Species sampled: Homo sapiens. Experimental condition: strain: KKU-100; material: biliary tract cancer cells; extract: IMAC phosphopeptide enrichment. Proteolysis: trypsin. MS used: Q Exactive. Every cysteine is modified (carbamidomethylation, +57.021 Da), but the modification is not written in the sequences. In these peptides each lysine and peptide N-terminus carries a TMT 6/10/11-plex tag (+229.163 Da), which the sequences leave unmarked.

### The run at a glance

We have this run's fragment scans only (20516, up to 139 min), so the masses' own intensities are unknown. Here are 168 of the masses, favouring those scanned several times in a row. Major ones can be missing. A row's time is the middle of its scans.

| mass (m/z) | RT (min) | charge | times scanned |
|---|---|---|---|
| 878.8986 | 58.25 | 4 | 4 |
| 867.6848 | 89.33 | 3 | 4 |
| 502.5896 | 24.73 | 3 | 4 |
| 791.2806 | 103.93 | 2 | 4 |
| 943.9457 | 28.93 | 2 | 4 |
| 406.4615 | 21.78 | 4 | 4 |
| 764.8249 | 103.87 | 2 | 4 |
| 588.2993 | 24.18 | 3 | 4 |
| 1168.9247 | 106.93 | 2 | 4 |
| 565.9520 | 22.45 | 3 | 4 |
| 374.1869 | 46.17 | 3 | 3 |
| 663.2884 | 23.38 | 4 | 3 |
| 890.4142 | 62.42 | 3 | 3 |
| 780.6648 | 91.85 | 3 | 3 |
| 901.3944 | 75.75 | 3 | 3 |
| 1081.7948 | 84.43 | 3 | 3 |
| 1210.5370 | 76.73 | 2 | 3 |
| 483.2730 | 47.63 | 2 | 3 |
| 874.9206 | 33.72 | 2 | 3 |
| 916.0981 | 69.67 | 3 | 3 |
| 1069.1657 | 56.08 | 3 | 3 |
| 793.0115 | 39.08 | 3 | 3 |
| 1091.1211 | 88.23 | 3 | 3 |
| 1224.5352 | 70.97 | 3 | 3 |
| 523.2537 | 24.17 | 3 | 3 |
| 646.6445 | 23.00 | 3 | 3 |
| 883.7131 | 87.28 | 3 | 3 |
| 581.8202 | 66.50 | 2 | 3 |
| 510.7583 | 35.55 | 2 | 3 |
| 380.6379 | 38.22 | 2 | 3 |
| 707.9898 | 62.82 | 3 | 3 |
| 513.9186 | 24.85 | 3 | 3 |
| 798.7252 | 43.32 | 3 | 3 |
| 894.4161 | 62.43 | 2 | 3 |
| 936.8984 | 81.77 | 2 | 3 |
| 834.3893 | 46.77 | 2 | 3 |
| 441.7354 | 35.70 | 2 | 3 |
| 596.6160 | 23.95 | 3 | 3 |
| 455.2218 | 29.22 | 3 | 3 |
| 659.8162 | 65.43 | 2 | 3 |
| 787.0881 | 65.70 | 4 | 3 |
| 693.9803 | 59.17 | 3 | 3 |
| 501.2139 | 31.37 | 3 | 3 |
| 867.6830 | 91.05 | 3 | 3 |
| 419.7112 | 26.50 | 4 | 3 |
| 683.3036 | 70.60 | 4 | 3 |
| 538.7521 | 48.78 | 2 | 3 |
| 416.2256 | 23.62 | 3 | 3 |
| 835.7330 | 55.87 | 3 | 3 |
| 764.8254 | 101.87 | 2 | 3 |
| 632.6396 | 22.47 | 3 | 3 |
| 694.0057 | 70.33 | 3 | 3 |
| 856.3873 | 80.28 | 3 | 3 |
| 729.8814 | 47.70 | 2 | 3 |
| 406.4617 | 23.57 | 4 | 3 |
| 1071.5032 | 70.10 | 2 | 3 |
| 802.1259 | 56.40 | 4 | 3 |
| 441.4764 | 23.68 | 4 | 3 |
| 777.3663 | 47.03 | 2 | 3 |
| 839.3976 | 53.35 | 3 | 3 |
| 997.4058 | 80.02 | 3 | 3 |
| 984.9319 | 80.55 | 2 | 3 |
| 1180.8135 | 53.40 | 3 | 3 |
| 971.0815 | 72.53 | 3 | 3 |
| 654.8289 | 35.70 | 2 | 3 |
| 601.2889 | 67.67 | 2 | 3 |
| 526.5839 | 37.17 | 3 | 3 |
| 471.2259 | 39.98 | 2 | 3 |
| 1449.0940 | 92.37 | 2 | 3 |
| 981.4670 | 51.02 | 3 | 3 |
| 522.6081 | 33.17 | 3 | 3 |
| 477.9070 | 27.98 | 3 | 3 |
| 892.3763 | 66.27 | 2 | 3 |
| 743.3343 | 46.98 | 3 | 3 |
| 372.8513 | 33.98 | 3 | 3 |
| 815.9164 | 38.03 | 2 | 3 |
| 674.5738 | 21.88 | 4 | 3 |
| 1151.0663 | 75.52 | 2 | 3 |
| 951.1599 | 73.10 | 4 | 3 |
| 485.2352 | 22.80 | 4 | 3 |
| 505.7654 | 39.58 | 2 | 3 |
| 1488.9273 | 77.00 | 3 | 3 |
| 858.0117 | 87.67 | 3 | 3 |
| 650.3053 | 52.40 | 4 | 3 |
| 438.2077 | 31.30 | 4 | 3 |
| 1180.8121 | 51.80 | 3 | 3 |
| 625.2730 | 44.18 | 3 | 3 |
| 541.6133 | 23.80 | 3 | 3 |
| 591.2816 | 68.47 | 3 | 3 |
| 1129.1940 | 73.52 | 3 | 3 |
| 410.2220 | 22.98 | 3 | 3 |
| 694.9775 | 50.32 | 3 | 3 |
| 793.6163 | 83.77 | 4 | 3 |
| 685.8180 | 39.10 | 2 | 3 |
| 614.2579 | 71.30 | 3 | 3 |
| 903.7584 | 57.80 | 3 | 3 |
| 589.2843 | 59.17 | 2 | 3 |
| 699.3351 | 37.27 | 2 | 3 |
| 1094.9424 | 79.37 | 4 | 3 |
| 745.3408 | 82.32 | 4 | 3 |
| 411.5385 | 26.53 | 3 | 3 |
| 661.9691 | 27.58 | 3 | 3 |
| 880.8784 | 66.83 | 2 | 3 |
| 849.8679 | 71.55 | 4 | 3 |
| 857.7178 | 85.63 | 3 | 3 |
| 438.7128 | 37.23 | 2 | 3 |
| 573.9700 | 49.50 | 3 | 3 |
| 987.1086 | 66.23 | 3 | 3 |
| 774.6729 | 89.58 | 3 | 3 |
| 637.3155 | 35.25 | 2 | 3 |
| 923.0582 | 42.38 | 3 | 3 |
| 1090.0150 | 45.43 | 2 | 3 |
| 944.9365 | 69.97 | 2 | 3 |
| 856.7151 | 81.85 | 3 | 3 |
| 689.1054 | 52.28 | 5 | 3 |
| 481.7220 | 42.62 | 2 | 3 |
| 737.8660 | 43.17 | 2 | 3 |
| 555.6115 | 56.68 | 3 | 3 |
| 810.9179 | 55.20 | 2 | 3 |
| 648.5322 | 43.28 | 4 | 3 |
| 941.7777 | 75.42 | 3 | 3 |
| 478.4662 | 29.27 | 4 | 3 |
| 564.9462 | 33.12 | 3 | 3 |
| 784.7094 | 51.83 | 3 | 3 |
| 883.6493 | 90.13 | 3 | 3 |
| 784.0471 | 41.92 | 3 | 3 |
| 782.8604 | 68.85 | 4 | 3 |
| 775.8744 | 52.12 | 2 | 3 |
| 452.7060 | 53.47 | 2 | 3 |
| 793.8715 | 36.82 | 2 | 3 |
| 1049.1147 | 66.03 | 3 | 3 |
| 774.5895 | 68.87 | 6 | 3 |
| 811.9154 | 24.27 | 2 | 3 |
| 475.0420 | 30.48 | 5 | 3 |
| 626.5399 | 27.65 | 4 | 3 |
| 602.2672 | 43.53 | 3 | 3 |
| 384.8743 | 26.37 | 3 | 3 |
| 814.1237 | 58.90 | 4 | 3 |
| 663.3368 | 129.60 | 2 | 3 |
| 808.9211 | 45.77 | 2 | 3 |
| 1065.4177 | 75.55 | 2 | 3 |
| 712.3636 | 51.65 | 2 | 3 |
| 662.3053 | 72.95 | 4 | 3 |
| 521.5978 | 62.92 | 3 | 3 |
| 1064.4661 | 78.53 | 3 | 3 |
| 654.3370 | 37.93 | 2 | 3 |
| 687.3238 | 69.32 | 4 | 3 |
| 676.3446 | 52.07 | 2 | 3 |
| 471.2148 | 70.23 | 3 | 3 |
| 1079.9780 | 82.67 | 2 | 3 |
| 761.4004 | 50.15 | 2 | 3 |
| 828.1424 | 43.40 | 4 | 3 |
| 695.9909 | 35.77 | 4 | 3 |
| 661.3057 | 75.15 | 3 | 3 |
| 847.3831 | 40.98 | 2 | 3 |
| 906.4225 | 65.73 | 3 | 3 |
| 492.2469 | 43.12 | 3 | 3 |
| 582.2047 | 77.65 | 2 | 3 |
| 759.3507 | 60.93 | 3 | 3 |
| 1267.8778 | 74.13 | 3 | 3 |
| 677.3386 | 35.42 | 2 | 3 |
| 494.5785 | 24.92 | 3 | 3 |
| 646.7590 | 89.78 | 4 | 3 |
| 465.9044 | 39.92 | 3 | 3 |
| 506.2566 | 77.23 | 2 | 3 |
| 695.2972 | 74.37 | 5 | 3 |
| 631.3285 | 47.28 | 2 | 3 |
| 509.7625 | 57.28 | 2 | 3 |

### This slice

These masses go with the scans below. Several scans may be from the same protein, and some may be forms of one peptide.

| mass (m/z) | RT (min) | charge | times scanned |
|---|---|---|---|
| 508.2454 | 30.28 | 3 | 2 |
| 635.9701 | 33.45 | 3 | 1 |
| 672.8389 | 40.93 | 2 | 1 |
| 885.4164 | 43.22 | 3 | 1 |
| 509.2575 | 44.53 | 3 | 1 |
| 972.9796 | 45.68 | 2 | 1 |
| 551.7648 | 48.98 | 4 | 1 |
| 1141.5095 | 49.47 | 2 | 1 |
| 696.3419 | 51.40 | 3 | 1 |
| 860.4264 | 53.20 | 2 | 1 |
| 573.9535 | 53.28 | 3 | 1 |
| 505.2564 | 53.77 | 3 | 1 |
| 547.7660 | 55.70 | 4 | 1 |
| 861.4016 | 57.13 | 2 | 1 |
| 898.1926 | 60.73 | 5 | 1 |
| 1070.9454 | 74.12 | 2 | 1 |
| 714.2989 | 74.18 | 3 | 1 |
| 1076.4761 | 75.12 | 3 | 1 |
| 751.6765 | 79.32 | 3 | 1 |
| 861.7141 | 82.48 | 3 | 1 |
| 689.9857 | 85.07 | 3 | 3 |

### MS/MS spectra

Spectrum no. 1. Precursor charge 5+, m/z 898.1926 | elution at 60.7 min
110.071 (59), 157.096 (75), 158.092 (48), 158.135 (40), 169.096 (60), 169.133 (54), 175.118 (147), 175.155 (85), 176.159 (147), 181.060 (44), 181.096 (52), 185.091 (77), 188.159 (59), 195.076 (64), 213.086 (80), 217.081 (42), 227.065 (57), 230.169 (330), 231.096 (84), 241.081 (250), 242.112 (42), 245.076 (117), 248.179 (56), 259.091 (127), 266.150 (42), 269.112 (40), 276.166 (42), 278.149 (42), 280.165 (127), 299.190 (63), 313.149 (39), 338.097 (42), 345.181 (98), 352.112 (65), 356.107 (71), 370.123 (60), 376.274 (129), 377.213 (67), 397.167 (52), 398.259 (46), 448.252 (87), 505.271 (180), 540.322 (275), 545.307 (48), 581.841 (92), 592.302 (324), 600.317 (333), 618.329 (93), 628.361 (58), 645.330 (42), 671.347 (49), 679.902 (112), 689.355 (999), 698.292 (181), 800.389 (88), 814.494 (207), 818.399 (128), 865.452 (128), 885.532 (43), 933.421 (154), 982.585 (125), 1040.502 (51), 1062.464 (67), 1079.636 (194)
Best match: S(ph)VSDPVEDKKEQES(ph)DEEEEEEEEDEPSGATTR selected as M+1 - 80%; alternatively anything else - 20%
From: Biorientation of chromosomes in cell division protein 1-like 1 (BOD1L1, Q8NFC6), if the peptide is right
Assignments:
* 689.355 = y7
* 600.317 = b4-H3PO4
* 230.169 = intact tag
* 592.302 = y6
* 241.081 = int EE-H2O
* 698.292 = b4
* 505.271 = y5
* 933.421 = y9
* 175.118 = y1
* 818.399 = y8
* 259.091 = int EE
* 245.076 = int ED
* 345.181 = y7^2+
* 800.389 = y8-H2O
* 448.252 = y4
* 231.096 = int EE-CO
* 213.086 = int DP
* 185.091 = int PS
* 157.096 = int PS-CO
* 1062.464 = y10
* 377.213 = y3
* 227.065 = int ED-H2O
* 397.167 = b1
* 1040.502 = b8-H3PO4
* 671.347 = y7-H2O
* 158.092 = y1-NH3
* 398.259 = b2-H3PO4
* 242.112 = int PSG
* 217.081 = int ED-CO
* 276.166 = y2
* 313.149 = int PSGA

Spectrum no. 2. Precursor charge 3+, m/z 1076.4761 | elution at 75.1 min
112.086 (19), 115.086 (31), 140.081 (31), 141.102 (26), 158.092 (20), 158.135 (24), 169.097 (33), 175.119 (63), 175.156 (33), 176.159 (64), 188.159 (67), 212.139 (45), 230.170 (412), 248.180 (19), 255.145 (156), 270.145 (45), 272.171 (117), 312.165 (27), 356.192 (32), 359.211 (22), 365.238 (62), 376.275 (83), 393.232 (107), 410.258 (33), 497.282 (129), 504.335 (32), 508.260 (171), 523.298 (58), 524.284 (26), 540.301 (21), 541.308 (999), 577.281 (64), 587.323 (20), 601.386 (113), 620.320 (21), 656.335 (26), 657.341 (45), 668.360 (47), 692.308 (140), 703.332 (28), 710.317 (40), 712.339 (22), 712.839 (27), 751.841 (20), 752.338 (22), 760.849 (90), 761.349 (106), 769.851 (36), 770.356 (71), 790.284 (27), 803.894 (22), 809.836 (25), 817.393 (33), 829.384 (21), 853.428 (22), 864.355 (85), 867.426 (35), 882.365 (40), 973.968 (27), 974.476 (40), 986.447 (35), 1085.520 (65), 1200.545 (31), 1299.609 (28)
Best match: YDS(ph)DGDKS(ph)DDLVVDVSNEDPATPR - 99%
From: Transducin-like enhancer protein 3 (TLE3, Q04726)
Assignments:
* 541.308 = y5
* 230.170 = intact tag
* 508.260 = b2
* 255.145 = y2-NH3
* 692.308 = b4-H3PO4
* 272.171 = y2
* 393.232 = b1
* 864.355 = b6-H3PO4
* 1085.520 = y10
* 577.281 = b3-H3PO4
* 175.119 = y1
* 365.238 = a1
* 523.298 = y5-H2O
* 270.145 = int PAT
* 986.447 = y9
* 169.097 = int PA
* 356.192 = y3-NH3
* 1200.545 = y11
* 1299.609 = y12
* 790.284 = b4
* 656.335 = y6
* 141.102 = int PA-CO
* 524.284 = y5-NH3
* 809.836 = b10-H3PO4^2+
* 158.092 = y1-NH3
* 112.086 = imm. R-NH3

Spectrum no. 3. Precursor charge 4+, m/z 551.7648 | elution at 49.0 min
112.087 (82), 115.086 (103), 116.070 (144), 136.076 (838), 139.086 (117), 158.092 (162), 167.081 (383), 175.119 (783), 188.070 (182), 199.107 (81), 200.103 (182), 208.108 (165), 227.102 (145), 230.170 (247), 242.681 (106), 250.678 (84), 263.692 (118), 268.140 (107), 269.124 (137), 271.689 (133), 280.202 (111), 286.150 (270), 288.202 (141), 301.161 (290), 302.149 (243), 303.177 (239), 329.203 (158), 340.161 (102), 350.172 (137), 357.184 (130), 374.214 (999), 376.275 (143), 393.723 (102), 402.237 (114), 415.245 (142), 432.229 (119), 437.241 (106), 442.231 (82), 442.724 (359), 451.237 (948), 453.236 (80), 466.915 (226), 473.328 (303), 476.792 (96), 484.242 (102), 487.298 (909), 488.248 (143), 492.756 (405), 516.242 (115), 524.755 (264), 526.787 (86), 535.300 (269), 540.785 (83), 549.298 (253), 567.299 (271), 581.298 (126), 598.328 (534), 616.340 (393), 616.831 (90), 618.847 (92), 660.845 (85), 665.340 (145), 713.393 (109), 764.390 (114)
Best match: RRDEDM(ox)LYS(ph)PELAQR - 95%
From: WW domain-binding protein 11 (WBP11, Q9Y2W2)
Assignments:
* 374.214 = y3
* 451.237 = b5^2+
* 487.298 = y4
* 136.076 = imm. Y
* 175.119 = y1
* 598.328 = y5-H2O
* 616.340 = y5
* 442.724 = b5-NH3^2+
* 301.161 = b5^3+
* 286.150 = y2-NH3
* 524.755 = b6^2+
* 230.170 = intact tag
* 303.177 = y2
* 200.103 = int AQ
* 158.092 = y1-NH3
* 329.203 = b3^2+
* 227.102 = int PE
* 350.172 = b6^3+
* 271.689 = b2^2+
* 357.184 = y3-NH3
* 581.298 = b7^2+
* 516.242 = b6-NH3^2+
* 713.393 = y6
* 393.723 = b4^2+
* 112.087 = imm. R-NH3
* 442.231 = b5-H2O^2+
* 199.107 = int PE-CO

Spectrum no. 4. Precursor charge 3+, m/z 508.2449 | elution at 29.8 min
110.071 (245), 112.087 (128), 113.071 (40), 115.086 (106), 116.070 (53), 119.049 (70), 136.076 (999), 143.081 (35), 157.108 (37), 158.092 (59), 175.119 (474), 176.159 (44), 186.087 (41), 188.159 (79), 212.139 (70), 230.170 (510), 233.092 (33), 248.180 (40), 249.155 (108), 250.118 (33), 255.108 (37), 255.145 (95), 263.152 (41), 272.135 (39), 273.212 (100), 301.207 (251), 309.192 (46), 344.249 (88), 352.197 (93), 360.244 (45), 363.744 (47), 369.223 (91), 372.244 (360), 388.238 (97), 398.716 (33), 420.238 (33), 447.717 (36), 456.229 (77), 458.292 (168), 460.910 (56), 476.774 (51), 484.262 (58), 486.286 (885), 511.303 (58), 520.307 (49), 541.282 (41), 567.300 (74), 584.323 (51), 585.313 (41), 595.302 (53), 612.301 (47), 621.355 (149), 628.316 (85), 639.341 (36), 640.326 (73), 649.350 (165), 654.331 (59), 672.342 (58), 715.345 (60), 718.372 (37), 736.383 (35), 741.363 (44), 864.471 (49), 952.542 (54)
Best match: AANYSSTS(ph)TRR - 35%; alternatively AANYSSTST(ph)RR - 20%; alternatively AANYSS(ph)TSTRR - 20%; alternatively AANYSST(ph)STRR - 20%
The peaks do not settle the modification site.
From: Transmembrane protein 43 (TMEM43, Q9BTV4)
Assignments, taking the likeliest candidate:
* 136.076 = imm. Y
* 486.286 = b3
* 230.170 = intact tag
* 175.119 = y1
* 372.244 = b2
* 301.207 = b1
* 458.292 = a3
* 649.350 = b4
* 621.355 = a4
* 112.087 = imm. R-NH3
* 273.212 = a1
* 344.249 = a2
* 158.092 = y1-NH3
* 186.087 = int AN
* 718.372 = b5-H2O
* 157.108 = y1-H2O
* 736.383 = b5

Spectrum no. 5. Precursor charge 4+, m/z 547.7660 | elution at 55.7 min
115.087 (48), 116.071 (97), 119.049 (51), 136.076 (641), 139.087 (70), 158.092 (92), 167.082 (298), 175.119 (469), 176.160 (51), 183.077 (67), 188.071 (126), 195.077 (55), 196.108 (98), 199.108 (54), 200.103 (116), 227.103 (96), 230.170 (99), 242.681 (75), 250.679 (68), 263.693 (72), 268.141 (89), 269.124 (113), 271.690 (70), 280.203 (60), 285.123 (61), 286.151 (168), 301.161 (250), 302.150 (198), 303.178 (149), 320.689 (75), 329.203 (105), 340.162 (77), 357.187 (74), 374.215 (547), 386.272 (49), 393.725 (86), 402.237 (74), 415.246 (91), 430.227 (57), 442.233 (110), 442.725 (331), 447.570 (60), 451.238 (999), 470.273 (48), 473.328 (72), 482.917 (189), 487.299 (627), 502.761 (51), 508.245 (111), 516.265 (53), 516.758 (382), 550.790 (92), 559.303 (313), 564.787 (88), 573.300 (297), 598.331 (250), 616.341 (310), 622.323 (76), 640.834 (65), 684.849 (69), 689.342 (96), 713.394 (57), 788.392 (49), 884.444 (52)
Compared with scan 3, the neutral mass is about 16.00 Da lighter. Shared peaks include scan 3's b5^2+, b5^3+, y1, y2, y3, y4, y5 and y6. Moved by the same mass, divided by the ion's charge: scan 3's b6^2+ to 516.758, b7^2+ to 573.300.
Best match: RRDEDMLYS(ph)PELAQR - 98%
From: WW domain-binding protein 11 (WBP11, Q9Y2W2)
Assignments:
* 451.238 = b5^2+
* 136.076 = imm. Y
* 487.299 = y4
* 374.215 = y3
* 175.119 = y1
* 516.758 = b6^2+
* 442.725 = b5-NH3^2+
* 616.341 = y5
* 573.300 = b7^2+
* 598.331 = y5-H2O
* 301.161 = b5^3+
* 286.151 = y2-NH3
* 303.178 = y2
* 200.103 = int AQ
* 508.245 = b6-NH3^2+
* 442.233 = b5-H2O^2+
* 329.203 = b3^2+
* 230.170 = intact tag
* 227.103 = int PE
* 689.342 = b9-H3PO4^2+
* 158.092 = y1-NH3
* 564.787 = b7-NH3^2+
* 393.725 = b4^2+
* 320.689 = b3-NH3^2+
* 357.187 = y3-NH3
* 271.690 = b2^2+
* 713.394 = y6
* 199.108 = int PE-CO
* 884.444 = b5-NH3
* 386.272 = b1
* 470.273 = y4-NH3

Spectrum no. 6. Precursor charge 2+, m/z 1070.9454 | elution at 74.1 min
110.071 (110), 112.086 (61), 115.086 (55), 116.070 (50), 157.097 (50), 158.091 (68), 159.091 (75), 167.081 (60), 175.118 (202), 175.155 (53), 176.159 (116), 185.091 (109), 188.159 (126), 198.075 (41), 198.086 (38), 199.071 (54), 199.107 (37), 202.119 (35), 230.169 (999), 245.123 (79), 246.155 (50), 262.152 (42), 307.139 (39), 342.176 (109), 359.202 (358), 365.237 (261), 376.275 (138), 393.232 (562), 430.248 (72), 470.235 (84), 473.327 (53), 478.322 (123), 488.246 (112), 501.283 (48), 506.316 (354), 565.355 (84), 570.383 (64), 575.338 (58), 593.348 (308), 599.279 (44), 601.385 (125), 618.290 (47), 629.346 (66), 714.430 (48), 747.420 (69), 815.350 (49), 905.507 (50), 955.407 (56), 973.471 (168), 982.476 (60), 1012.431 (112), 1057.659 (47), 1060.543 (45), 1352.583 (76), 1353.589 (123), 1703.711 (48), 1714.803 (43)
Best match: YLSPGWGS(ph)AS(ph)EEEPSR - 99%
From: La-related protein 6 (LARP6, Q9BRS8)
Assignments:
* 230.169 = intact tag
* 393.232 = b1
* 359.202 = y3
* 506.316 = b2
* 593.348 = b3
* 365.237 = a1
* 175.118 = y1
* 478.322 = a2
* 488.246 = y4
* 185.091 = int SP
* 342.176 = y3-NH3
* 565.355 = a3
* 470.235 = y4-H2O
* 245.123 = y2-NH3
* 159.091 = imm. W
* 747.420 = b5
* 158.091 = y1-NH3
* 112.086 = imm. R-NH3
* 167.081 = int SP-H2O
* 575.338 = b3-H2O
* 157.097 = int SP-CO
* 815.350 = y7-H3PO4
* 599.279 = y5-H2O
* 262.152 = y2

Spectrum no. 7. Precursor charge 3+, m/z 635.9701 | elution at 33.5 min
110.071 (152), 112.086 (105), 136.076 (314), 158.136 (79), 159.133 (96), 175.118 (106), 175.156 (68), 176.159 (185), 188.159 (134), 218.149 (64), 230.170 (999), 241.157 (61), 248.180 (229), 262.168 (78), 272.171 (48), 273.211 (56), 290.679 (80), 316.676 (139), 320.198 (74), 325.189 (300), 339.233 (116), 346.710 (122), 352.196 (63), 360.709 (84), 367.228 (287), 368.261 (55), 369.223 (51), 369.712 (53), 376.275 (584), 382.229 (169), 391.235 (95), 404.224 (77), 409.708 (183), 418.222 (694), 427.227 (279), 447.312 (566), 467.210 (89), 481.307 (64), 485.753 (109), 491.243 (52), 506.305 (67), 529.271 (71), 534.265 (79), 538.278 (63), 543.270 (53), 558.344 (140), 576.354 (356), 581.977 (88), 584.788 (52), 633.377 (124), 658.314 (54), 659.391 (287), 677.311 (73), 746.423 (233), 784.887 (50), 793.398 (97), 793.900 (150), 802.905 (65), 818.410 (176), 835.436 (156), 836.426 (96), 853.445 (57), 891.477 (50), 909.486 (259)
Best match: HRGS(ph)ADYSM(ox)EAK - 98%
From: Transducin-like enhancer protein 3 (TLE3, Q04726)
Assignments:
* 230.170 = intact tag
* 418.222 = b6-H3PO4^2+
* 376.275 = y1
* 447.312 = y2
* 576.354 = y3
* 136.076 = imm. Y
* 325.189 = b4-H3PO4^2+
* 659.391 = y4-CH4SO
* 367.228 = b1
* 909.486 = y6-CH4SO
* 746.423 = y5-CH4SO
* 835.436 = b6-H3PO4
* 110.071 = imm. H
* 558.344 = y3-H2O
* 339.233 = a1
* 112.086 = imm. R-NH3
* 793.398 = y5-NH3
* 467.210 = b6^2+
* 360.709 = b5-H3PO4^2+
* 290.679 = b3^2+
* 262.168 = b2^2+
* 506.305 = b2-NH3
* 543.270 = b8-H3PO4^2+

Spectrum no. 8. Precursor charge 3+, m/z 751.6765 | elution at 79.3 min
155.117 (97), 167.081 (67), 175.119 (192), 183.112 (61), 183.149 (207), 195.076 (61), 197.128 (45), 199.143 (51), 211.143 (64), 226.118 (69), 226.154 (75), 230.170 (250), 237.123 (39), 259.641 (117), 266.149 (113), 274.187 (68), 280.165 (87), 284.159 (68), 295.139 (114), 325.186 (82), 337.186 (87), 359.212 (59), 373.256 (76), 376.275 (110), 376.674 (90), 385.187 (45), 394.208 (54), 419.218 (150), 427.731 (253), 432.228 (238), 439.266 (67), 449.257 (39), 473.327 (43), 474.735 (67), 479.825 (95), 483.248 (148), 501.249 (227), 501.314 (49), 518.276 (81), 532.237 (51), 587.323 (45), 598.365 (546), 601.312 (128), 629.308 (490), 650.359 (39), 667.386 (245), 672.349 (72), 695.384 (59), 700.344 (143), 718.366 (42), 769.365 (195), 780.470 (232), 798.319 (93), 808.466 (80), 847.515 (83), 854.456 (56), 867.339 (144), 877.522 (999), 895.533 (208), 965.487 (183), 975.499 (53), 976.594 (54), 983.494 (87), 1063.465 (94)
Best match: SDS(ph)QAS(ph)LTVPLS(ph)PQVVR - 80%; alternatively SDS(ph)QASLT(ph)VPLS(ph)PQVVR - 15%
The peaks do not settle the modification site.
From: Guanine nucleotide exchange protein SMCR8 (SMCR8, Q8TEV9)
Assignments, taking the likeliest candidate:
* 877.522 = y8-H3PO4
* 598.365 = y5
* 629.308 = b4-H3PO4
* 230.170 = intact tag
* 667.386 = y6-H3PO4
* 432.228 = b2
* 780.470 = y7-H3PO4
* 501.249 = b3-H3PO4
* 183.149 = int PL-CO
* 175.119 = y1
* 867.339 = b6-H3PO4
* 700.344 = b5-H3PO4
* 798.319 = b5
* 325.186 = int PQV
* 373.256 = y3
* 226.118 = int PQ
* 274.187 = y2
* 439.266 = y8-H3PO4^2+
* 211.143 = int PL
* 976.594 = y9-H3PO4
* 975.499 = y8
* 199.143 = int VV
* 501.314 = y4
* 197.128 = int VP

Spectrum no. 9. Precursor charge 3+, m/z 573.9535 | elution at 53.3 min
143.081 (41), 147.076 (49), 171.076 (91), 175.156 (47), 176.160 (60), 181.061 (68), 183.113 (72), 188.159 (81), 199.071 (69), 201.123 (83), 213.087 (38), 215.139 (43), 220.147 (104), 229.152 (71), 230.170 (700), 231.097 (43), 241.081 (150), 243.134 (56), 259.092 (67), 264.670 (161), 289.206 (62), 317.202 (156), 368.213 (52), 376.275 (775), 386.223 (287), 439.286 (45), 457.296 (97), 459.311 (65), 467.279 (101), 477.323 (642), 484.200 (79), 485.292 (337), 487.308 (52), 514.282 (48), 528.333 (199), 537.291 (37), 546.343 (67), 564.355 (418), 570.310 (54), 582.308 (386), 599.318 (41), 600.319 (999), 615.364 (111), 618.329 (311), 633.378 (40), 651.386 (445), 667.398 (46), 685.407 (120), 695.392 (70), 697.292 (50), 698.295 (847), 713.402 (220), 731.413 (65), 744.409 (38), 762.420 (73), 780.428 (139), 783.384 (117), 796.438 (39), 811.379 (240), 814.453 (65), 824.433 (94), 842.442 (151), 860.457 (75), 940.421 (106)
Best match: SS(ph)VDLEESSTK - 98%
From: Biorientation of chromosomes in cell division protein 1-like 1 (BOD1L1, Q8NFC6)
Assignments:
* 600.319 = b4-H3PO4
* 698.295 = b4
* 376.275 = y1
* 230.170 = intact tag
* 477.323 = y2
* 651.386 = y4
* 564.355 = y3
* 485.292 = b3-H3PO4
* 386.223 = b2-H3PO4
* 811.379 = b5
* 713.402 = b5-H3PO4
* 317.202 = b1
* 842.442 = b6-H3PO4
* 241.081 = int EE-H2O
* 780.428 = y5
* 783.384 = a5
* 940.421 = b6
* 484.200 = b2
* 762.420 = y5-H2O
* 546.343 = y3-H2O
* 259.092 = int EE
* 459.311 = y2-H2O
* 289.206 = a1
* 243.134 = int LE
* 231.097 = int EE-CO
* 215.139 = int LE-CO
* 633.378 = y4-H2O

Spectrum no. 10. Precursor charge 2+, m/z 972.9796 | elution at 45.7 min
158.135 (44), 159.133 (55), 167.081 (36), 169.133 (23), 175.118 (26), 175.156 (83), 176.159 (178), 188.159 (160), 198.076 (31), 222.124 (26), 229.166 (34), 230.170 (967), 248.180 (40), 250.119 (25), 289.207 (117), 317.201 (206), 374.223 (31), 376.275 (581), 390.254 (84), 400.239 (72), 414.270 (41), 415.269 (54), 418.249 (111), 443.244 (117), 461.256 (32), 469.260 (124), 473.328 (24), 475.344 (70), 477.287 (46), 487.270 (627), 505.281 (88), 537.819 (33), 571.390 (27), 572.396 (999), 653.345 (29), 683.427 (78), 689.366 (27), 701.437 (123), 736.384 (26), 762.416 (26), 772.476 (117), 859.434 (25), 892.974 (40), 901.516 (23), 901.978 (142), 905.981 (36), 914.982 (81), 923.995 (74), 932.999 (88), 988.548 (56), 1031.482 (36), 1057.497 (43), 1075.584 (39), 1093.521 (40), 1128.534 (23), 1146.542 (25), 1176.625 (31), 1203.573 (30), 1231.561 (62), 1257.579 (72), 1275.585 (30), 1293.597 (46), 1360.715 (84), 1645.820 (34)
Best match: STS(ph)PSTSSEAEPVK - 70%; alternatively STSPS(ph)TSSEAEPVK - 15%; alternatively STSPST(ph)SSEAEPVK - 10%
The peaks do not settle the modification site.
From: Isoform 2 of Serine/threonine-protein kinase MRCK alpha (CDC42BPA, Q5VT25-2)
Assignments, taking the likeliest candidate:
* 572.396 = y3
* 230.170 = intact tag
* 487.270 = b3-H3PO4
* 376.275 = y1
* 317.201 = b1
* 701.437 = y4
* 289.207 = a1
* 772.476 = y5
* 418.249 = b2
* 390.254 = a2
* 1360.715 = y11
* 683.427 = y4-H2O
* 923.995 = p-H3PO4^2+
* 400.239 = b2-H2O
* 475.344 = y2
* 988.548 = y7
* 1075.584 = y8
* 1176.625 = y9
* 1275.585 = b11-H3PO4
* 1146.542 = b10-H3PO4
* 859.434 = b7-H3PO4
* 901.516 = y6

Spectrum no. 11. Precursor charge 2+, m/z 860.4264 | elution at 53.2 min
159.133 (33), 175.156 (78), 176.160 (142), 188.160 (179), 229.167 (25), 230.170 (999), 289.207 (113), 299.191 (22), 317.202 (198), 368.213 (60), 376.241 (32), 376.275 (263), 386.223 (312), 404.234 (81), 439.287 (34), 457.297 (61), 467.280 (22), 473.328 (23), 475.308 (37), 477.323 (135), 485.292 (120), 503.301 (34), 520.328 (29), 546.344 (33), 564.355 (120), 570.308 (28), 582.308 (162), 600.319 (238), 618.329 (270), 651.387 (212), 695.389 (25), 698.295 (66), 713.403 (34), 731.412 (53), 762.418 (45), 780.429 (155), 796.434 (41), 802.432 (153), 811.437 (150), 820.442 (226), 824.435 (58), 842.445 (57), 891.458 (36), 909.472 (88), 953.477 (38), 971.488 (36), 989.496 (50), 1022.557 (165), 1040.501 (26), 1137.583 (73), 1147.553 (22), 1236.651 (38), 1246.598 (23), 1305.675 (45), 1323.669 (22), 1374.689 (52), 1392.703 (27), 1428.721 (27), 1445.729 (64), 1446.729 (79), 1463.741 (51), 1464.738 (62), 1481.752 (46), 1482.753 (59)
The same neutral mass as scan 9, at another charge and at about the same time. Shared peaks include scan 9's b1, b4, y1, y2, y3, y4 and y5.
Best match: SS(ph)VDLEESSTK - 98%
From: Biorientation of chromosomes in cell division protein 1-like 1 (BOD1L1, Q8NFC6)
Assignments:
* 230.170 = intact tag
* 386.223 = b2-H3PO4
* 376.275 = y1
* 600.319 = b4-H3PO4
* 651.387 = y4
* 317.202 = b1
* 1022.557 = y7
* 780.429 = y5
* 811.437 = p-H3PO4^2+
* 477.323 = y2
* 564.355 = y3
* 485.292 = b3-H3PO4
* 289.207 = a1
* 909.472 = y6
* 1137.583 = y8
* 698.295 = b4
* 842.445 = b6-H3PO4
* 762.418 = y5-H2O
* 1305.675 = y10-H3PO4
* 1236.651 = y9
* 891.458 = y6-H2O
* 971.488 = b7-H3PO4
* 713.403 = b5-H3PO4
* 546.344 = y3-H2O
* 1246.598 = b10-H3PO4

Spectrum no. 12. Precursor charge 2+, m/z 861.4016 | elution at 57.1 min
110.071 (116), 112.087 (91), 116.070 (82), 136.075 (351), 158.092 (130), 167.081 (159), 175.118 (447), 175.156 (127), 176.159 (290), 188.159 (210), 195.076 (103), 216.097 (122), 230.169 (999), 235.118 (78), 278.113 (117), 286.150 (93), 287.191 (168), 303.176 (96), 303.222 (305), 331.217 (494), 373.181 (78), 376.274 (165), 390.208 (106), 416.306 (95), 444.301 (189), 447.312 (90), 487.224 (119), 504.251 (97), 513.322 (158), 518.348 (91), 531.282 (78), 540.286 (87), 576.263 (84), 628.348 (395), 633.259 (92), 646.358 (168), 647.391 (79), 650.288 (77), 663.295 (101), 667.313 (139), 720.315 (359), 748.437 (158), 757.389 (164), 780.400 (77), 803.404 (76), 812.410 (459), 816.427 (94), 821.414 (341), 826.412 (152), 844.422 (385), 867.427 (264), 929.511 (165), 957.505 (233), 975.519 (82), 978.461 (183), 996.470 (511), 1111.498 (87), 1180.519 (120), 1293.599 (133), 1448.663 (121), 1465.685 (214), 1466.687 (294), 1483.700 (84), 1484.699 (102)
Best match: TLS(ph)DESIYNSQR - 99%
From: Signal-induced proliferation-associated 1-like protein 1 (SIPA1L1, O43166)
Assignments:
* 230.169 = intact tag
* 996.470 = y8
* 331.217 = b1
* 812.410 = p-H3PO4^2+
* 175.118 = y1
* 628.348 = b4-H3PO4
* 844.422 = b6-H3PO4
* 136.075 = imm. Y
* 303.222 = a1
* 867.427 = y7
* 957.505 = b7-H3PO4
* 444.301 = b2
* 978.461 = y8-H2O
* 757.389 = b5-H3PO4
* 513.322 = b3-H3PO4
* 667.313 = y5
* 1293.599 = y11-H3PO4
* 158.092 = y1-NH3
* 216.097 = int SQ
* 1180.519 = y10-H3PO4
* 487.224 = y4-NH3
* 278.113 = int YN
* 390.208 = y3
* 504.251 = y4
* 303.176 = y2
* 416.306 = a2
* 286.150 = y2-NH3
* 112.087 = imm. R-NH3
* 1111.498 = y9
* 373.181 = y3-NH3
* 780.400 = y6
* 650.288 = y5-NH3

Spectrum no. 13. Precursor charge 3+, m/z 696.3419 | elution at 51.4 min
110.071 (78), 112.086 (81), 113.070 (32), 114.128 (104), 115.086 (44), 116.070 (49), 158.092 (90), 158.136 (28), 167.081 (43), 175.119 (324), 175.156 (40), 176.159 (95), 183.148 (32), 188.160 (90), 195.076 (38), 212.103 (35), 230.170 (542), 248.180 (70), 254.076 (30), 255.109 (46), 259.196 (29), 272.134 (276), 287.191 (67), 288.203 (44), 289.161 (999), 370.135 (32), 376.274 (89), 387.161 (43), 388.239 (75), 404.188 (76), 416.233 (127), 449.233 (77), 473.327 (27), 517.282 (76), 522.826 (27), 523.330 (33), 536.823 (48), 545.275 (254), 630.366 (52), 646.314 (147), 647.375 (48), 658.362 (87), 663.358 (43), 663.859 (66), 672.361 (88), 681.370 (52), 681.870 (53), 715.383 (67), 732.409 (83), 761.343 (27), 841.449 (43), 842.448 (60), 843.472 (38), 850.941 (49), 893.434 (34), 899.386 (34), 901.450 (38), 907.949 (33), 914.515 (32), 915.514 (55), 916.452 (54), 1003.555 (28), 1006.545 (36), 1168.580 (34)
Best match: GEELGKSS(ph)DLEDNR - 55%; alternatively GEELGKS(ph)SDLEDNR - 40%
The peaks do not settle the modification site.
From: Signal-induced proliferation-associated 1-like protein 1 (SIPA1L1, O43166)
Assignments, taking the likeliest candidate:
* 289.161 = y2
* 230.170 = intact tag
* 175.119 = y1
* 272.134 = y2-NH3
* 545.275 = b3
* 646.314 = y5
* 416.233 = b2
* 158.092 = y1-NH3
* 672.361 = b9-H3PO4^2+
* 658.362 = b4
* 112.086 = imm. R-NH3
* 404.188 = y3
* 517.282 = a3
* 388.239 = a2
* 287.191 = b1
* 715.383 = b5
* 630.366 = a4
* 850.941 = b12-H3PO4^2+
* 536.823 = b6^2+
* 387.161 = y3-NH3
* 259.196 = a1
* 761.343 = y6

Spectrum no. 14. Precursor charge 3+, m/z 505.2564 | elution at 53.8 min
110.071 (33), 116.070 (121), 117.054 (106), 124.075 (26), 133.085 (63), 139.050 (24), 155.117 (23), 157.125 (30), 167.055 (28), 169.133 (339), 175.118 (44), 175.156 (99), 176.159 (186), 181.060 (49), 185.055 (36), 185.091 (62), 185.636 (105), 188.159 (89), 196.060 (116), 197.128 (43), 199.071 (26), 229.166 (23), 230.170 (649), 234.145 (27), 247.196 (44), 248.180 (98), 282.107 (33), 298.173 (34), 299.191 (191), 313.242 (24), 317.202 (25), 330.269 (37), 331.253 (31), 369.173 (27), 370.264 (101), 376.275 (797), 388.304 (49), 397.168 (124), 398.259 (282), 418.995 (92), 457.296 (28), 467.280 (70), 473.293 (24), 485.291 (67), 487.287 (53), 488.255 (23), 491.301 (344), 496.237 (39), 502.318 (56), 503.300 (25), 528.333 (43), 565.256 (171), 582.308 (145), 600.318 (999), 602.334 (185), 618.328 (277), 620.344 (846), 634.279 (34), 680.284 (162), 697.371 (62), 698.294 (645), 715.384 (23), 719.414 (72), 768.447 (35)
Best match: S(ph)VSDPVEDK - 99%
From: Biorientation of chromosomes in cell division protein 1-like 1 (BOD1L1, Q8NFC6)
Assignments:
* 600.318 = b4-H3PO4
* 620.344 = y3
* 376.275 = y1
* 230.170 = intact tag
* 698.294 = b4
* 491.301 = y2
* 169.133 = int PV-CO
* 398.259 = b2-H3PO4
* 602.334 = y3-H2O
* 565.256 = b3-H2O
* 680.284 = b4-H2O
* 397.168 = b1
* 719.414 = y4
* 485.291 = b3-H3PO4
* 697.371 = b5-H3PO4
* 197.128 = int PV
* 496.237 = b2
* 369.173 = a1
* 473.293 = y2-H2O

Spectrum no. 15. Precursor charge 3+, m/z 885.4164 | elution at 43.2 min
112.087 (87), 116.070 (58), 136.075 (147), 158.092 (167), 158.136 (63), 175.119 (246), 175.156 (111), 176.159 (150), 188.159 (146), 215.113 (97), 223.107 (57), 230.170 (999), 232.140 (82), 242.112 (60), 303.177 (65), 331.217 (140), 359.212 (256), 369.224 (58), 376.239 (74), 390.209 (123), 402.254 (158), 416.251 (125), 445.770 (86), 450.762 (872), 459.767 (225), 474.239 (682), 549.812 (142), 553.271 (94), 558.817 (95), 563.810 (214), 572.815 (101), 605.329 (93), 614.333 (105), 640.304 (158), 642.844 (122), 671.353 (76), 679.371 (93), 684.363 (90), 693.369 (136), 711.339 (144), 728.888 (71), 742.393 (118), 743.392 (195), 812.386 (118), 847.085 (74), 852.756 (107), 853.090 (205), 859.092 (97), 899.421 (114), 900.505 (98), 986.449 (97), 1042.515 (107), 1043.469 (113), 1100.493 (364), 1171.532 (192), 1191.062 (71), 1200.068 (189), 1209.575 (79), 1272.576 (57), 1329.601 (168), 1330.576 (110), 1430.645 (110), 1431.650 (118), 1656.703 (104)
Best match: EDKS(ph)PETGTAGGSSTASYSAGR - 98%
From: Biorientation of chromosomes in cell division protein 1-like 1 (BOD1L1, Q8NFC6)
Assignments:
* 230.170 = intact tag
* 450.762 = b4-H3PO4^2+
* 474.239 = b2
* 1100.493 = y12
* 359.212 = b1
* 175.119 = y1
* 563.810 = b6-H3PO4^2+
* 853.090 = p-H3PO4^3+ isotope
* 1171.532 = y13
* 1329.601 = y15
* 158.092 = y1-NH3
* 640.304 = y6
* 136.075 = imm. Y
* 711.339 = y7
* 331.217 = a1
* 693.369 = b9-H3PO4^2+
* 416.251 = b3^2+
* 390.209 = y4
* 642.844 = b8-H3PO4^2+
* 1431.650 = y16 isotope
* 812.386 = y8
* 899.421 = y9
* 1043.469 = y11
* 1430.645 = y16
* 852.756 = p-H3PO4^3+
* 614.333 = b7-H3PO4^2+
* 986.449 = y10
* 215.113 = y2-NH3
* 553.271 = y5
* 112.087 = imm. R-NH3
* 232.140 = y2
* 728.888 = b10-H3PO4^2+
* 303.177 = y3
* 1272.576 = y14

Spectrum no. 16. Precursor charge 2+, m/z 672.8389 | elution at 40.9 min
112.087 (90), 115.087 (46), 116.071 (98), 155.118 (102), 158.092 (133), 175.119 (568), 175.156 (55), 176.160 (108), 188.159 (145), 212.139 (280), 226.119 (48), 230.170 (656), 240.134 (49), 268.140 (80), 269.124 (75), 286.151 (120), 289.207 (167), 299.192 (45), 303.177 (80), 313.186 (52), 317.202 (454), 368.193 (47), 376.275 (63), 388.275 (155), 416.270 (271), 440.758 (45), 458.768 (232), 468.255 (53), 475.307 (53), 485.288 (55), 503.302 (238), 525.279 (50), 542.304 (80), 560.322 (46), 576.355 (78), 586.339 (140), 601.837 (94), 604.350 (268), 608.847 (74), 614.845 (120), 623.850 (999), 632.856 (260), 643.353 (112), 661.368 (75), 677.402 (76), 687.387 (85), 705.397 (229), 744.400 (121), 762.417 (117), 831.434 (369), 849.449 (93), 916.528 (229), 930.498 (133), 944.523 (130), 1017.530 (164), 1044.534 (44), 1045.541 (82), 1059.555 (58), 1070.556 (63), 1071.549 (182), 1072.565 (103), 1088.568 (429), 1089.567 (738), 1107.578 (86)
Best match: SVSTTGS(ph)LQR - 99%
From: CLIP-associating protein 1 (CLASP1, Q7Z460)
Assignments:
* 623.850 = p-H3PO4^2+
* 230.170 = intact tag
* 175.119 = y1
* 317.202 = b1
* 831.434 = b7-H3PO4
* 416.270 = b2
* 604.350 = b4
* 503.302 = b3
* 705.397 = b5
* 289.207 = a1
* 388.275 = a2
* 586.339 = b4-H2O
* 158.092 = y1-NH3
* 930.498 = y9-H3PO4
* 944.523 = b8-H3PO4
* 286.151 = y2-NH3
* 762.417 = b6
* 643.353 = y6-H3PO4
* 112.087 = imm. R-NH3
* 687.387 = b5-H2O
* 542.304 = y5-H3PO4
* 303.177 = y2
* 576.355 = a4
* 677.402 = a5
* 485.288 = b3-H2O
* 475.307 = a3

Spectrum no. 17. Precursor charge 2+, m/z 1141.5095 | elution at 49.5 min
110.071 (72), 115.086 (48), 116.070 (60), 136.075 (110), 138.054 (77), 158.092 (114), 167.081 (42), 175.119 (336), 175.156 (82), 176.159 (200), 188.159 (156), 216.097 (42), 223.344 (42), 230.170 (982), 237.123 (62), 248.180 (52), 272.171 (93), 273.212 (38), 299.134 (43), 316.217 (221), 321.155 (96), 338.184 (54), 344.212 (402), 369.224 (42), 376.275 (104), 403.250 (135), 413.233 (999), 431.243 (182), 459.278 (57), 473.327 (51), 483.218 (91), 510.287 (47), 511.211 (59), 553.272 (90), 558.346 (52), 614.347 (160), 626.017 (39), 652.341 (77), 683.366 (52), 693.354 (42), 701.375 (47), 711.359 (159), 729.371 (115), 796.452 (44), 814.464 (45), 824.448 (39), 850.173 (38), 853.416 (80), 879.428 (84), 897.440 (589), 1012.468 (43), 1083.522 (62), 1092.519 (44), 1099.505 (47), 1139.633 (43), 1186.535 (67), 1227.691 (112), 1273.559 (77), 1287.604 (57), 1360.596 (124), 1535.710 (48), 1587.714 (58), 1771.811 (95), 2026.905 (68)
Best match: NS(ph)PSNLSSSSDTGSVGGTYR - 95%
From: Signal-induced proliferation-associated 1-like protein 1 (SIPA1L1, O43166)
Assignments:
* 413.233 = b2-H3PO4
* 230.170 = intact tag
* 897.440 = y9
* 344.212 = b1
* 175.119 = y1
* 316.217 = a1
* 711.359 = b5-H3PO4
* 1360.596 = y14
* 158.092 = y1-NH3
* 136.075 = imm. Y
* 321.155 = y2-NH3
* 1771.811 = y18
* 483.218 = a2
* 553.272 = y5
* 879.428 = y9-H2O
* 1273.559 = y13
* 652.341 = y6
* 1186.535 = y12
* 511.211 = b2
* 1587.714 = y16
* 1287.604 = b11-H3PO4
* 338.184 = y2
* 1099.505 = y11
* 510.287 = b3-H3PO4
* 1092.519 = p-H3PO4^2+
* 1012.468 = y10
* 299.134 = int PSN
* 216.097 = int GGT
* 824.448 = b6-H3PO4

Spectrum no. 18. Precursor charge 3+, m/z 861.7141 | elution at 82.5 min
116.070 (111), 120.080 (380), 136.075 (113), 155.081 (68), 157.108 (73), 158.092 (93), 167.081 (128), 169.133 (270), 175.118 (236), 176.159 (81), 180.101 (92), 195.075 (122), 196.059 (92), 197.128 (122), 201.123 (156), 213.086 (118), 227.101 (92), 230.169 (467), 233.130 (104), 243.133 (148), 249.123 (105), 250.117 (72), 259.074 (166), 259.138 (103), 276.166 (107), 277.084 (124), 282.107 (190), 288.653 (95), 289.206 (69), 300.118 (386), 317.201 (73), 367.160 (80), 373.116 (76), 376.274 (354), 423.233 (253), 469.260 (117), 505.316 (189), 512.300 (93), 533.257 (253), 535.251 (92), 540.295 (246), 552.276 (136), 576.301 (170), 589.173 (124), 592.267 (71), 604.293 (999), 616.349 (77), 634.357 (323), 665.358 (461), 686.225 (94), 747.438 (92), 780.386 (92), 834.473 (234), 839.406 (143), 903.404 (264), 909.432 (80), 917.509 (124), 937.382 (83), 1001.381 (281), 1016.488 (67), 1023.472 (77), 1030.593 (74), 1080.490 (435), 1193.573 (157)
Best match: SM(ox)S(ph)APSDLEM(ox)IGNEDLEFTR - 90%; alternatively SM(ox)SAPS(ph)DLEM(ox)IGNEDLEFTR - 5%
The peaks do not settle the modification site.
From: Probable E3 ubiquitin-protein ligase HECTD4 (HECTD4, Q9Y4D8)
Assignments, taking the likeliest candidate:
* 604.293 = b4-H3PO4
* 230.169 = intact tag
* 665.358 = y5
* 1080.490 = y9
* 300.118 = int PSD
* 120.080 = imm. F
* 1001.381 = b7
* 903.404 = b7-H3PO4
* 533.257 = b3-H3PO4
* 423.233 = y3
* 175.118 = y1
* 282.107 = int PSD-H2O
* 259.074 = int EM(ox)-H2O
* 1193.573 = y10
* 243.133 = int LE
* 552.276 = y4
* 277.084 = int EM(ox)
* 276.166 = y2
* 249.123 = int FT
* 259.138 = y2-NH3
* 158.092 = y1-NH3
* 535.251 = y4-NH3
* 780.386 = y6
* 937.382 = b7-CH4SO
* 909.432 = y7
* 1023.472 = y8
* 157.108 = y1-H2O
* 317.201 = b1
* 289.206 = a1
* 1016.488 = b8-H3PO4

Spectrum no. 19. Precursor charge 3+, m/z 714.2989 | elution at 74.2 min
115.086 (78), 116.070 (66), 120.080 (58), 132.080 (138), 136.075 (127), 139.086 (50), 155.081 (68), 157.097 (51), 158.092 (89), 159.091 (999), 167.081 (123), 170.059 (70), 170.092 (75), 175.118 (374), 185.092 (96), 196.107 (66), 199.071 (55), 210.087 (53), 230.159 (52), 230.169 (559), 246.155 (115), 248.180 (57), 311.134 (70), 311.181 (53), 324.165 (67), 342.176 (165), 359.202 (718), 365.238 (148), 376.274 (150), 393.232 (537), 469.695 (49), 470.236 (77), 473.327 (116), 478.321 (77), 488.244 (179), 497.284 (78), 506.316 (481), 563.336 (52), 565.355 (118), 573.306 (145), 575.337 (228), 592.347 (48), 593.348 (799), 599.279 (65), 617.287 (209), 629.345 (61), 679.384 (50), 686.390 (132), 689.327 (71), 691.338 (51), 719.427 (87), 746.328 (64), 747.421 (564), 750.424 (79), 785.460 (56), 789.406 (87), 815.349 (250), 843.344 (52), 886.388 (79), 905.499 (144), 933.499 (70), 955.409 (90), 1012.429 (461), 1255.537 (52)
The same neutral mass as scan 6, at another charge and at about the same time. Recurring here: scan 6's b1, b2, b3, b5, y1, y3 and y4.
Best match: YLSPGWGS(ph)AS(ph)EEEPSR - 99%
From: La-related protein 6 (LARP6, Q9BRS8)
Assignments:
* 159.091 = imm. W
* 593.348 = b3
* 359.202 = y3
* 747.421 = b5
* 230.169 = intact tag
* 393.232 = b1
* 506.316 = b2
* 175.118 = y1
* 815.349 = y7-H3PO4
* 575.337 = b3-H2O
* 617.287 = y5
* 488.244 = y4
* 342.176 = y3-NH3
* 365.238 = a1
* 905.499 = a6
* 136.075 = imm. Y
* 167.081 = int SP-H2O
* 565.355 = a3
* 185.092 = int SP
* 158.092 = y1-NH3
* 719.427 = a5
* 886.388 = y8-H3PO4
* 470.236 = y4-H2O
* 478.321 = a2
* 933.499 = b6
* 155.081 = int PG
* 599.279 = y5-H2O
* 746.328 = y6
* 157.097 = int SP-CO

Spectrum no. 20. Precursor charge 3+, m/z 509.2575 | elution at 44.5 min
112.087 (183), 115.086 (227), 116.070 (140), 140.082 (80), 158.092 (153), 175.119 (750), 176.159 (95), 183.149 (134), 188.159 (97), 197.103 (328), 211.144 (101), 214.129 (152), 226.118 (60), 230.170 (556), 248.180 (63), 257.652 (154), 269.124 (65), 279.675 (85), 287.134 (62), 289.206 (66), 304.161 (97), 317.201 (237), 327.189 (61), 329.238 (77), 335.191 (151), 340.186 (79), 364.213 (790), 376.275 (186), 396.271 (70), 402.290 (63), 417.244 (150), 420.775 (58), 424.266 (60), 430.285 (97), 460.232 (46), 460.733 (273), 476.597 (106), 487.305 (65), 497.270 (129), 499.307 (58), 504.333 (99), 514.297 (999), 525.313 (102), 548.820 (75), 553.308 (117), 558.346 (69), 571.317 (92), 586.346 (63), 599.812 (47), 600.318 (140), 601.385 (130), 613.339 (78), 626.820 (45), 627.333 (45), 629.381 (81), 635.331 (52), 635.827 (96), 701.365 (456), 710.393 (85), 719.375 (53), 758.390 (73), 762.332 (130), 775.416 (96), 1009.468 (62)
Best match: SIS(ph)SDGRPLER - 65%; alternatively SISS(ph)DGRPLER - 30%
The peaks do not settle the modification site.
From: Signal-induced proliferation-associated 1-like protein 1 (SIPA1L1, O43166)
Assignments, taking the likeliest candidate:
* 514.297 = y4
* 364.213 = y6^2+
* 175.119 = y1
* 230.170 = intact tag
* 701.365 = b5-H3PO4
* 317.201 = b1
* 112.087 = imm. R-NH3
* 257.652 = y4^2+
* 158.092 = y1-NH3
* 214.129 = int GR
* 417.244 = y3
* 183.149 = int PL-CO
* 497.270 = y4-NH3
* 476.597 = p-H3PO4^3+
* 211.144 = int PL
* 430.285 = b2
* 304.161 = y2
* 710.393 = y6-NH3
* 340.186 = int PLE
* 758.390 = b6-H3PO4
* 289.206 = a1
* 402.290 = a2
* 287.134 = y2-NH3
* 327.189 = y5-NH3^2+
* 424.266 = int GRPL
* 499.307 = b3-H3PO4
* 627.333 = b10-H3PO4^2+

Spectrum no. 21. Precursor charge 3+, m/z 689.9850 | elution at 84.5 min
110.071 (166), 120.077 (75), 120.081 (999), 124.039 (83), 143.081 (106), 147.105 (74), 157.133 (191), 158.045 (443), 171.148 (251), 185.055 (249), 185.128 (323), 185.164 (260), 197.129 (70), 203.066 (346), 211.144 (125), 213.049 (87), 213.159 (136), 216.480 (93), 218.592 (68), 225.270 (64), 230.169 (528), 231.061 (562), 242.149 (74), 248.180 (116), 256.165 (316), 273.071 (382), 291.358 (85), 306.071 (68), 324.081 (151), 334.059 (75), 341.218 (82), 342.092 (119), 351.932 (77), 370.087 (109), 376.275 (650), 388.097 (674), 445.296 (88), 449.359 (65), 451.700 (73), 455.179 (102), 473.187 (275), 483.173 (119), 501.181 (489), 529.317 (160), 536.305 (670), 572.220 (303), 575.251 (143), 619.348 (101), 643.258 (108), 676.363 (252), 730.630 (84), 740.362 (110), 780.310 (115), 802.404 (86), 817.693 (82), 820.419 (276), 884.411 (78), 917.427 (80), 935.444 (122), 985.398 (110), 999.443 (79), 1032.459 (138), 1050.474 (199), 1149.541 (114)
Best match: no peptide assigned

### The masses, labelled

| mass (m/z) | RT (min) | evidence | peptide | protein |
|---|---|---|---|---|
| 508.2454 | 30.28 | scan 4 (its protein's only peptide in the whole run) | AANYSSTS(ph)TRR (site uncertain) | TMEM43 (rests on one peptide) |
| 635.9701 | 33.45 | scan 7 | HRGS(ph)ADYSM(ox)EAK | TLE3 |
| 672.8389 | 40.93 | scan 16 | SVSTTGS(ph)LQR | CLASP1 |
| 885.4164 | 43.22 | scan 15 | EDKS(ph)PETGTAGGSSTASYSAGR | BOD1L1 |
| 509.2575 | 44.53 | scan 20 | SIS(ph)SDGRPLER (site uncertain) | SIPA1L1 |
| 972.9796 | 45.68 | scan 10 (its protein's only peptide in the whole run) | STS(ph)PSTSSEAEPVK (site uncertain) | CDC42BPA (rests on one peptide) |
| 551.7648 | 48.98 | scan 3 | RRDEDM(ox)LYS(ph)PELAQR | WBP11 |
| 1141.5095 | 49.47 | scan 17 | NS(ph)PSNLSSSSDTGSVGGTYR | SIPA1L1 |
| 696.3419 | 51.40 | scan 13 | GEELGKSS(ph)DLEDNR (site uncertain) | SIPA1L1 |
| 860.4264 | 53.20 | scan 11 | SS(ph)VDLEESSTK | BOD1L1 |
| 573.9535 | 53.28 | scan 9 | SS(ph)VDLEESSTK | BOD1L1 |
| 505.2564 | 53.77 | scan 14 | S(ph)VSDPVEDK | BOD1L1 |
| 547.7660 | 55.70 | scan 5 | RRDEDMLYS(ph)PELAQR | WBP11 |
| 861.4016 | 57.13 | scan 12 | TLS(ph)DESIYNSQR | SIPA1L1 |
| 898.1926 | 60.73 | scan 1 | S(ph)VSDPVEDKKEQES(ph)DEEEEEEEEDEPSGATTR selected as M+1 (uncertain) | BOD1L1, if the peptide is right |
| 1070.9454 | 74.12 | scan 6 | YLSPGWGS(ph)AS(ph)EEEPSR | LARP6 |
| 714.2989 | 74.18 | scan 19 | YLSPGWGS(ph)AS(ph)EEEPSR | LARP6 |
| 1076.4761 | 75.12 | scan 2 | YDS(ph)DGDKS(ph)DDLVVDVSNEDPATPR | TLE3 |
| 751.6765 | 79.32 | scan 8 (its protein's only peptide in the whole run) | SDS(ph)QAS(ph)LTVPLS(ph)PQVVR (site uncertain) | SMCR8 (rests on one peptide) |
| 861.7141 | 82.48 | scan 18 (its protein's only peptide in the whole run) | SM(ox)S(ph)APSDLEM(ox)IGNEDLEFTR (site uncertain) | HECTD4 (rests on one peptide) |
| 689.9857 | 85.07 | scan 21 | unassigned | - |

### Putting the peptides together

- Scans 2 and 7: 2 peptides of Transducin-like enhancer protein 3 (TLE3, Q04726). These scans cover residues 214-225 and 238-261 of its 772 residues.
- Scans 9, 11, 14 and 15: 3 peptides of Biorientation of chromosomes in cell division protein 1-like 1 (BOD1L1, Q8NFC6). These scans cover residues 537-547, 2472-2493 and 2973-2981 of its 3051 residues. Scan 1 may belong here too.
- Scans 12, 13, 17 and 20: 4 peptides of Signal-induced proliferation-associated 1-like protein 1 (SIPA1L1, O43166). These scans cover residues 304-317, 1114-1124, 1148-1167 and 1583-1594 of its 1804 residues.